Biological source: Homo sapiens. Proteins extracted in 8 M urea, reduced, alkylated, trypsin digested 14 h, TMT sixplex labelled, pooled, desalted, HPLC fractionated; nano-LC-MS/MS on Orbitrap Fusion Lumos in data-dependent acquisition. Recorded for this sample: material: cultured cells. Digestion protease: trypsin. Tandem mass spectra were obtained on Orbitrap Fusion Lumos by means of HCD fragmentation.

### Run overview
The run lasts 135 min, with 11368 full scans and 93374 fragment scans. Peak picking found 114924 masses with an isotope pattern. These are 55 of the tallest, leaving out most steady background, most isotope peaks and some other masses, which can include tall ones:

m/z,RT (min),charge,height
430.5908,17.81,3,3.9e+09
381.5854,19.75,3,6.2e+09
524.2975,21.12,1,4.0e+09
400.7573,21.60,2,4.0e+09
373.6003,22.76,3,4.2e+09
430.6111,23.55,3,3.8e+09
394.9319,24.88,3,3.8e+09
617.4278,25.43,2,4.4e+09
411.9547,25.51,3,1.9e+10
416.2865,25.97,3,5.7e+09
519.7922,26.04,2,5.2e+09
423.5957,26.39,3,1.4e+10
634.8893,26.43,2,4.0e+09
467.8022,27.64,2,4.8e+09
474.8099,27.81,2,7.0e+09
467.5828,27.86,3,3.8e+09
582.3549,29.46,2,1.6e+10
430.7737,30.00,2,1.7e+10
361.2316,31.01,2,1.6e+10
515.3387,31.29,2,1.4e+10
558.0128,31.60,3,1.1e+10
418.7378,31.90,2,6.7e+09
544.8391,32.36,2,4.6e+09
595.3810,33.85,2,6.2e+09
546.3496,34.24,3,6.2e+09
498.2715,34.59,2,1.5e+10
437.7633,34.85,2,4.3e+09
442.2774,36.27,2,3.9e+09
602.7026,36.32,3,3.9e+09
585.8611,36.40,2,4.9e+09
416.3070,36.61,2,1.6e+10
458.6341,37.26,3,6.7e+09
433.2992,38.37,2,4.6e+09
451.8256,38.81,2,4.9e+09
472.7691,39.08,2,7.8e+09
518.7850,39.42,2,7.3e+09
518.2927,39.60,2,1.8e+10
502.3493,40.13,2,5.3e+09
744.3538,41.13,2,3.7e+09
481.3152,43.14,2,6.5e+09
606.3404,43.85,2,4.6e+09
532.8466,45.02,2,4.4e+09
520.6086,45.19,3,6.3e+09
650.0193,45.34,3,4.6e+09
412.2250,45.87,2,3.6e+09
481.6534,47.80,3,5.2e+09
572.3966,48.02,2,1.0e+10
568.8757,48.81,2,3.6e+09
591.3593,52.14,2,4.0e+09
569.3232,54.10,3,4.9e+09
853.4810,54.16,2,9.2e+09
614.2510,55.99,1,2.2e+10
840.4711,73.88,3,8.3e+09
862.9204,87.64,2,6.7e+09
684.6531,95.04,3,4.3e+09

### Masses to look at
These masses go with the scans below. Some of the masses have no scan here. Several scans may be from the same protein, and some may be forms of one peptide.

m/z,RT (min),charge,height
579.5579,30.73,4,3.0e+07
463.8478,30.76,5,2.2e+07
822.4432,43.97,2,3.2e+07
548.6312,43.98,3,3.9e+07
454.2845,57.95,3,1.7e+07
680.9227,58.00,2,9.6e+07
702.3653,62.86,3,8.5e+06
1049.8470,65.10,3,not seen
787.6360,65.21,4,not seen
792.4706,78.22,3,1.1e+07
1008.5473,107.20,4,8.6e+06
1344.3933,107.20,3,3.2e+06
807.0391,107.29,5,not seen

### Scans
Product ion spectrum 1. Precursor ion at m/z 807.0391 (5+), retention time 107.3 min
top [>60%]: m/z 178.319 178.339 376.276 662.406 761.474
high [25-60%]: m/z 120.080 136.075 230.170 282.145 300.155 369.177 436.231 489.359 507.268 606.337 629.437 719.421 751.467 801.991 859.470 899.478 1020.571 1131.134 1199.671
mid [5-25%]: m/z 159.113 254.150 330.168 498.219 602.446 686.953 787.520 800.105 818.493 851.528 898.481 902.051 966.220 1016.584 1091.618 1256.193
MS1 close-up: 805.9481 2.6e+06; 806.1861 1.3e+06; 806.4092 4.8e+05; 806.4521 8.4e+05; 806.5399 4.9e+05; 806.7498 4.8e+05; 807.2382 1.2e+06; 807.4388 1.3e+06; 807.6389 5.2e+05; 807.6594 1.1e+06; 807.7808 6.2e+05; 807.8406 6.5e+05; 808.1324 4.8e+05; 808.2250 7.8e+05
Labelled peaks: 376.276 y1 +K(tmt) | 489.359 y2 +I | 602.446 y3 +L | 787.520 y5 +NA | 629.437 y7^2 +K(tmt)I | 686.953 y8^2 +D | 751.467 y9^2 +E | 801.991 y10^2 +T | 851.528 y11^2 +V | 902.051 y12^2 +T | 1131.134 y16^2 | 1199.671 y17^2 +H | 800.105 y17^3 | 1256.193 y18^2 +L | 300.155 b3 +(ac)-ASV | 282.145 b3-H2O | 369.177 b4-H2O | 498.219 b5-H2O | 330.168 internal SEL | 136.075 imm Y | 230.170 cleaved tag
Sequence: (ac)-ASVSELAC(cam)IYSALILHDDEVTVTEDK(tmt)INALIK(tmt), probability 90%
From: Large ribosomal subunit protein P1 (RPLP1, P05386)

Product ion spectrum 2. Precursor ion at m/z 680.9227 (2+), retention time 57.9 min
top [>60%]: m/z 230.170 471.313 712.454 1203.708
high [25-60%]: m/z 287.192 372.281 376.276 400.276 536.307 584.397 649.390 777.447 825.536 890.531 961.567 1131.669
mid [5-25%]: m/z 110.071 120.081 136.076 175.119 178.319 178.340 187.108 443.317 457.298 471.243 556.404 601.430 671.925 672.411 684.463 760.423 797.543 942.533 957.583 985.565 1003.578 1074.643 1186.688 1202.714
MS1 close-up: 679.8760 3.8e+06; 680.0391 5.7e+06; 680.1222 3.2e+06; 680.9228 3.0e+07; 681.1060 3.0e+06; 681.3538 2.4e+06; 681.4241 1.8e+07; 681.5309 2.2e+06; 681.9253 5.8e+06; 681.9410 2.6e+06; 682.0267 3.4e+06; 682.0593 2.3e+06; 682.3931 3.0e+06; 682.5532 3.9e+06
Labelled peaks: 376.276 y1 +K(tmt) | 536.307 y2 +C(cam) | 649.390 y3 +L | 777.447 y4 +Q | 890.531 y5 +L | 961.567 y6 +A | 1074.643 y7 +I | 287.192 b1 +(tmt)-G | 400.276 b2 +I | 471.313 b3 +A | 584.397 b4 +L | 712.454 b5 +Q | 825.536 b6 +L | 985.565 b7 +C(cam) | 760.423 y4-NH3 | 372.281 a2 | 443.317 a3 | 556.404 a4 | 684.463 a5 | 797.543 a6 | 671.925 precursor-H2O^2 | 672.411 precursor-NH3^2 | 230.170 cleaved tag
Sequence: (tmt)-GIALQLC(cam)K(tmt), probability 99%
From: Dehydrogenase/reductase SDR family member 1 (DHRS1, Q96LJ7)

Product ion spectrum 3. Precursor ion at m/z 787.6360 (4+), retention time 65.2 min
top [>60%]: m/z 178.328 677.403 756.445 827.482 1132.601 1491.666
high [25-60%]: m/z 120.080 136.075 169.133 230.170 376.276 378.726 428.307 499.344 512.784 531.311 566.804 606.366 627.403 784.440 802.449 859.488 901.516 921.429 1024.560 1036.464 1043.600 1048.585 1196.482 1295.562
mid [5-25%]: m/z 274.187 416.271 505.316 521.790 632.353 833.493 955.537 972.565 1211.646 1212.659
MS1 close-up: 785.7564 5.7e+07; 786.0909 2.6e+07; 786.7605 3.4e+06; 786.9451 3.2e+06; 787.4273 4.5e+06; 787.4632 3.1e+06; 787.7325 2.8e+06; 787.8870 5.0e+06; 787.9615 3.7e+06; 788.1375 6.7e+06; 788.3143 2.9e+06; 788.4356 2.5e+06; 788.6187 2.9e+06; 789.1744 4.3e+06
Labelled peaks: 274.187 y2 +VR | 921.429 y8 | 1036.464 y9 +D | 1196.482 y10 +C(cam) | 1295.562 y11 +V | 1491.666 y13 +PV | 428.307 b2 +(tmt)-VV | 499.344 b3 +A | 627.403 b4 +Q | 756.445 b5 +E | 827.482 b6 +A | 955.537 b7 +Q | 1024.560 b8-H2O | 230.170 cleaved tag
Sequence: (tmt)-VVAQEAQSLGGQC(cam)VPVVC(cam)DSSQESEVR, probability 99%
From: Dehydrogenase/reductase SDR family member 1 (DHRS1, Q96LJ7)

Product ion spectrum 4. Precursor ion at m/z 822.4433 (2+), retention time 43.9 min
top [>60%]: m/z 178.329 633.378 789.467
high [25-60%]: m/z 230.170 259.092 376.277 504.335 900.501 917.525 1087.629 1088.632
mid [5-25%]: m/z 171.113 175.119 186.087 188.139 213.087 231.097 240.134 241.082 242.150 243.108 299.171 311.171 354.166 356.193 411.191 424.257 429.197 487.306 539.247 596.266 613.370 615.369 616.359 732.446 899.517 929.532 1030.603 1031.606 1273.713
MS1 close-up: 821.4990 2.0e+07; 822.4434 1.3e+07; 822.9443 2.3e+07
Labelled peaks: 376.277 y1 +K(tmt) | 504.335 y2 +Q | 633.378 y3 +E | 732.446 y4 +V | 789.467 y5 +G | 917.525 y6 +Q | 1030.603 y7 +L | 1087.629 y8 +G | 259.092 b2 +EE | 429.197 b4 +LG | 487.306 y2-NH3 | 615.369 y3-H2O | 899.517 y6-H2O | 900.501 y6-NH3 | 241.082 b2-H2O | 354.166 b3-H2O | 411.191 b4-H2O | 539.247 b5-H2O | 596.266 b6-H2O | 231.097 a2 | 171.113 internal LG | 186.087 internal GQ | 242.150 internal LQ | 243.108 internal GQG | 299.171 internal LGQ | 356.193 internal LGQG | 230.170 cleaved tag | 1031.606 y7 isotope
Sequence: EELGQGLQGVEQK(tmt), probability 99%
From: Cytoskeleton-associated protein 4 (CKAP4, Q07065)

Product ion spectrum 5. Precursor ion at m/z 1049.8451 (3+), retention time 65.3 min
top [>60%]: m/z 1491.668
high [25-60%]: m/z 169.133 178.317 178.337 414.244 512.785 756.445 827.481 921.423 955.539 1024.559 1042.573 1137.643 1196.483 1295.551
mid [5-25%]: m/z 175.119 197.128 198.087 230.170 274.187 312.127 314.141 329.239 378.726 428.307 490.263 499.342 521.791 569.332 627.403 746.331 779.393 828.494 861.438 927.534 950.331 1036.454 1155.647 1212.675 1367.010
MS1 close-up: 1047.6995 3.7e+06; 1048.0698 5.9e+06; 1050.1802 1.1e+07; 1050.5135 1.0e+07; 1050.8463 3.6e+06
The same neutral mass as scan 3, at another charge and at about the same time. The peaks in common include scan 3's b6, b7, y2, y8, y9, y10, y11 and y13.
Labelled peaks: 175.119 y1 +R | 274.187 y2 +V | 490.263 y4 +SE | 921.423 y8 | 1036.454 y9 +D | 1196.483 y10 +C(cam) | 1295.551 y11 +V | 1491.668 y13 +PV | 329.239 b1 +(tmt)-V | 428.307 b2 +V | 499.342 b3 +A | 627.403 b4 +Q | 756.445 b5 +E | 827.481 b6 +A | 955.539 b7 +Q | 1042.573 b8 +S | 1155.647 b9 +L | 1212.675 b10 +G | 1024.559 b8-H2O | 1137.643 b9-H2O | 169.133 internal VP-CO | 197.128 internal VP | 230.170 cleaved tag
Sequence: (tmt)-VVAQEAQSLGGQC(cam)VPVVC(cam)DSSQESEVR, probability 99%
From: Dehydrogenase/reductase SDR family member 1 (DHRS1, Q96LJ7)

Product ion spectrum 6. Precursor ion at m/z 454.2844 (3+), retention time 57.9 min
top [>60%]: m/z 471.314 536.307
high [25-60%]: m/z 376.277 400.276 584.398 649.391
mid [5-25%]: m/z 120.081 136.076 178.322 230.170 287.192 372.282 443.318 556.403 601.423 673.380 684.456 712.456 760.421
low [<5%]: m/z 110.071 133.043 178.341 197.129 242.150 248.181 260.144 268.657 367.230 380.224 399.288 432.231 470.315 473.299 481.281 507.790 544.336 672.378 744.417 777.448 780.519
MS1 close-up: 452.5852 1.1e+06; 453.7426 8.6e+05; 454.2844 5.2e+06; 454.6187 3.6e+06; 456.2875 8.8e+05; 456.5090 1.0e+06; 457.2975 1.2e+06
The same neutral mass as scan 2, in a different charge state and at about the same time. The peaks in common include scan 2's b2, b3, b4, b5, y1, y2, y3 and y4.
Labelled peaks: 376.277 y1 +K(tmt) | 536.307 y2 +C(cam) | 268.657 y2^2 | 649.391 y3 +L | 777.448 y4 +Q | 287.192 b1 +(tmt)-G | 400.276 b2 +I | 471.314 b3 +A | 584.398 b4 +L | 712.456 b5 +Q | 260.144 y2-NH3^2 | 760.421 y4-NH3 | 372.282 a2 | 443.318 a3 | 556.403 a4 | 684.456 a5 | 242.150 internal LQ | 133.043 imm C(cam) | 230.170 cleaved tag
Sequence: (tmt)-GIALQLC(cam)K(tmt), probability 99%
From: Dehydrogenase/reductase SDR family member 1 (DHRS1, Q96LJ7)

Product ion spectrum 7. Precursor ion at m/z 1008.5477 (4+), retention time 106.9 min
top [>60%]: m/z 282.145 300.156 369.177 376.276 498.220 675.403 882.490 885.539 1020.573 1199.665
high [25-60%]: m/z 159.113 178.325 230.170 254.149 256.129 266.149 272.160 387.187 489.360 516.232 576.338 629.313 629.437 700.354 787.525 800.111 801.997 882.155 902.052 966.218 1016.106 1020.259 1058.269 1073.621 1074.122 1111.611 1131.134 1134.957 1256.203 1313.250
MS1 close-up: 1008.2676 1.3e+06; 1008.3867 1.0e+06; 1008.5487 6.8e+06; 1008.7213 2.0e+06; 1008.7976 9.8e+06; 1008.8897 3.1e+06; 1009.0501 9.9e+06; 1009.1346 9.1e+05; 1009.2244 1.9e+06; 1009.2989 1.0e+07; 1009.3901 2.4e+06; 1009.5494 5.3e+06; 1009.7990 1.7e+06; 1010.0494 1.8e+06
Same neutral mass as scan 1, at another charge and at about the same time. Recurring here: scan 1's y5, y7^2, y10^2, y12^2, y16^2, y17^2, y17^3 and y18^2.
Labelled peaks: 376.276 y1 +K(tmt) | 489.360 y2 +I | 787.525 y5 +NAL | 629.437 y7^2 +K(tmt)I | 801.997 y10^2 +TED | 902.052 y12^2 +TV | 1016.106 y14^2 +EV | 1073.621 y15^2 +D | 1131.134 y16^2 +D | 1199.665 y17^2 +H | 800.111 y17^3 | 1256.203 y18^2 +L | 1134.957 y26^3 | 300.156 b3 +(ac)-ASV | 387.187 b4 +S | 516.232 b5 +E | 629.313 b6 +L | 700.354 b7 +A | 282.145 b3-H2O | 369.177 b4-H2O | 498.220 b5-H2O | 272.160 a3 | 230.170 cleaved tag | 1074.122 y15^2 isotope
Sequence: (ac)-ASVSELAC(cam)IYSALILHDDEVTVTEDK(tmt)INALIK(tmt), probability 99%
From: Large ribosomal subunit protein P1 (RPLP1, P05386)

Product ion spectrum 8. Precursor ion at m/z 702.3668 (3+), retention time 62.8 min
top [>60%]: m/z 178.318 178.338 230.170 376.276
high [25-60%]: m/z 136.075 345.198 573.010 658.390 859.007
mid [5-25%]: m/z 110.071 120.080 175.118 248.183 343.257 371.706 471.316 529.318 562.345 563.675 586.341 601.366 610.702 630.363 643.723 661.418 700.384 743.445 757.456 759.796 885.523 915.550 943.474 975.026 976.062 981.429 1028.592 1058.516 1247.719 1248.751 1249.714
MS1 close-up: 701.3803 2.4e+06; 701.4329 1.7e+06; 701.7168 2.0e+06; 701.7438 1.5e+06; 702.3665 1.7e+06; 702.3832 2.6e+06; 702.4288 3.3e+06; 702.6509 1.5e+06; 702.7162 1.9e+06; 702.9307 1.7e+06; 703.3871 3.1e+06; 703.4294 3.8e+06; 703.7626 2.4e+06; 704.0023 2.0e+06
Labelled peaks: 175.118 y1 +R | 601.366 y5 | 658.390 y6 +G | 757.456 y7 +V | 885.523 y8 +Q | 343.257 b1 +(tmt)-I | 471.316 b2 +Q | 586.341 b3 +D | 700.384 b4 +N | 943.474 b6 +NE | 136.075 imm Y | 230.170 cleaved tag
Sequence: (tmt)-IQDNNENYQVGLAELR, probability 99%
From: RB1-inducible coiled-coil protein 1 (RB1CC1, Q8TDY2)

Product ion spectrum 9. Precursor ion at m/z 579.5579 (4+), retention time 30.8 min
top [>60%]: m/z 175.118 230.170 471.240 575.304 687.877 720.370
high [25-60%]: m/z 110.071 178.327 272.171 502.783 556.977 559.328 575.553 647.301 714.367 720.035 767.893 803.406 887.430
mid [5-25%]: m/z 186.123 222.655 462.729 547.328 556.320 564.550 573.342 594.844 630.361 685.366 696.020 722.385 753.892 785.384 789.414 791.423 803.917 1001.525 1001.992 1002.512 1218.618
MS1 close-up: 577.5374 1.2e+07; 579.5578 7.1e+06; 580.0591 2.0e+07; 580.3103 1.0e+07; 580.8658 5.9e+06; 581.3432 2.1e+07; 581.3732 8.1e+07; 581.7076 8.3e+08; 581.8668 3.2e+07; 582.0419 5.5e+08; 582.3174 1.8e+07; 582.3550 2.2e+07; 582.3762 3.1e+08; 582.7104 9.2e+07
Labelled peaks: 175.118 y1 +R | 222.655 y3^2 +LR | 573.342 y4 +E | 471.240 y7^2 +C(cam)AH | 556.977 y12^3 | 647.301 b4 | 502.783 b5^2 +K(tmt) | 559.328 b6^2 +L | 594.844 b7^2 +A | 630.361 b8^2 +A | 687.877 b9^2 +D | 767.893 b10^2 +C(cam) | 803.406 b11^2 +A | 714.367 b15^3 | 556.320 y4-NH3 | 462.729 y7-NH3^2 | 575.304 precursor-NH3^4 | 110.071 imm H | 230.170 cleaved tag | 575.553 precursor-NH3^4 isotope
Sequence: (tmt)-AAC(cam)DK(tmt)LAADC(cam)AHELRR, probability 99%
From: Dehydrogenase/reductase SDR family member 1 (DHRS1, Q96LJ7)

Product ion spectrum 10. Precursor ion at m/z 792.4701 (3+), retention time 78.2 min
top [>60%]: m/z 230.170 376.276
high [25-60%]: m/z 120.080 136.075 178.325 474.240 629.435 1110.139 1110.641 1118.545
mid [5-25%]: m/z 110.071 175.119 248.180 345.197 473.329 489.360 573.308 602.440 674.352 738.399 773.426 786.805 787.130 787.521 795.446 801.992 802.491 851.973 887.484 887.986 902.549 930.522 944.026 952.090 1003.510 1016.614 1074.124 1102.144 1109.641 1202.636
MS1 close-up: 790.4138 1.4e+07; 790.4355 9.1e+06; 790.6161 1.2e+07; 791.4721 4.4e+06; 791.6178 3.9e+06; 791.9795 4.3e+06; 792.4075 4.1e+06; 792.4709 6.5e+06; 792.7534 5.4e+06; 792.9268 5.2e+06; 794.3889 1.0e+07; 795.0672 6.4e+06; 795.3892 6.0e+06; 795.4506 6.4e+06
Relative to scan 1, this peptide measures about 1655.77 Da lighter. Recurring here: that scan's y1, y2, y3, y5, y7^2 and y10^2.
Labelled peaks: 376.276 y1 +K(tmt) | 489.360 y2 +I | 602.440 y3 +L | 787.521 y5 +NA | 629.435 y7^2 +K(tmt)I | 801.992 y10^2 +TED | 345.197 b1 +(tmt)-D | 474.240 b2 +E | 573.308 b3 +V | 674.352 b4 +T | 773.426 b5 +V | 1003.510 b7 +TE | 1118.545 b8 +D | 738.399 b9^2 +K(tmt) | 851.973 b11^2 +IN | 887.484 b12^2 +A | 944.026 b13^2 +L | 786.805 precursor-NH3^3 | 230.170 cleaved tag | 802.491 y10^2 isotope | 887.986 b12^2 isotope
Sequence: (tmt)-DEVTVTEDK(tmt)INALIK(tmt), probability 99%
From: Large ribosomal subunit protein P1 (RPLP1, P05386)

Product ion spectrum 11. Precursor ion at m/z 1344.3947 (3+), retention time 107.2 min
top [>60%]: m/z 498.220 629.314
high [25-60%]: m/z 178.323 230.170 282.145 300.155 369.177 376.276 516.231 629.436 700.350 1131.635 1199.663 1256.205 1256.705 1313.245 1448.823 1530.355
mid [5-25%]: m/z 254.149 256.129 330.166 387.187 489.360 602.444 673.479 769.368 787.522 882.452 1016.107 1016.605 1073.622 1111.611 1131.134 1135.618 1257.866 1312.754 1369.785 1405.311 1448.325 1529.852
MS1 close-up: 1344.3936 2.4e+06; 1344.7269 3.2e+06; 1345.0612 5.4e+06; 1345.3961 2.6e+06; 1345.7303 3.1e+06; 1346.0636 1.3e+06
The same neutral mass as scan 7, at another charge and at about the same time. Recurring here: that scan's y2, y5, y7^2, y14^2, y15^2, y16^2, y17^2 and y18^2.
Labelled peaks: 376.276 y1 +K(tmt) | 489.360 y2 +I | 602.444 y3 +L | 673.479 y4 +A | 787.522 y5 +N | 1257.866 y7 +K(tmt)I | 629.436 y7^2 | 1016.107 y14^2 | 1073.622 y15^2 +D | 1131.134 y16^2 +D | 1199.663 y17^2 +H | 1256.205 y18^2 +L | 1312.754 y19^2 +I | 1448.325 y22^2 +SAL | 1529.852 y23^2 +Y | 300.155 b3 +(ac)-ASV | 387.187 b4 +S | 516.231 b5 +E | 629.314 b6 +L | 700.350 b7 +A | 282.145 b3-H2O | 369.177 b4-H2O | 498.220 b5-H2O | 330.166 internal SEL | 230.170 cleaved tag | 1016.605 y14^2 isotope | 1131.635 y16^2 isotope | 1256.705 y18^2 isotope | 1313.245 y19^2 isotope | 1448.823 y22^2 isotope | 1530.355 y23^2 isotope
Sequence: (ac)-ASVSELAC(cam)IYSALILHDDEVTVTEDK(tmt)INALIK(tmt), probability 99%
From: Large ribosomal subunit protein P1 (RPLP1, P05386)

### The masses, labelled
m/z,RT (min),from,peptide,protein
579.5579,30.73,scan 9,(tmt)-AAC(cam)DK(tmt)LAADC(cam)AHELRR,DHRS1
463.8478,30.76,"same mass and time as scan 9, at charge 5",(tmt)-AAC(cam)DK(tmt)LAADC(cam)AHELRR,DHRS1
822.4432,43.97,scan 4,EELGQGLQGVEQK(tmt),CKAP4
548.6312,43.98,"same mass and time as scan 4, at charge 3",EELGQGLQGVEQK(tmt),CKAP4
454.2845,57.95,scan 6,(tmt)-GIALQLC(cam)K(tmt),DHRS1
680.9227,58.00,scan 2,(tmt)-GIALQLC(cam)K(tmt),DHRS1
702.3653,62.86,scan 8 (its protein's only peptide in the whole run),(tmt)-IQDNNENYQVGLAELR,RB1CC1 (rests on one peptide)
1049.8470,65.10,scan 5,(tmt)-VVAQEAQSLGGQC(cam)VPVVC(cam)DSSQESEVR,DHRS1
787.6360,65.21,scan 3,(tmt)-VVAQEAQSLGGQC(cam)VPVVC(cam)DSSQESEVR,DHRS1
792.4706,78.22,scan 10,(tmt)-DEVTVTEDK(tmt)INALIK(tmt),RPLP1
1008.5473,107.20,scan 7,(ac)-ASVSELAC(cam)IYSALILHDDEVTVTEDK(tmt)INALIK(tmt),RPLP1
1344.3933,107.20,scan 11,(ac)-ASVSELAC(cam)IYSALILHDDEVTVTEDK(tmt)INALIK(tmt),RPLP1
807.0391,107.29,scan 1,(ac)-ASVSELAC(cam)IYSALILHDDEVTVTEDK(tmt)INALIK(tmt),RPLP1

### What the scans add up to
- Scans 1, 7, 10 and 11: 2 peptides of Large ribosomal subunit protein P1 (RPLP1, P05386). These scans cover residues 2-33 of its 114 residues.
- Scans 2, 3, 5, 6 and 9: 3 peptides of Dehydrogenase/reductase SDR family member 1 (DHRS1, Q96LJ7). These scans cover residues 22-29, 46-72 and 168-183 of its 313 residues.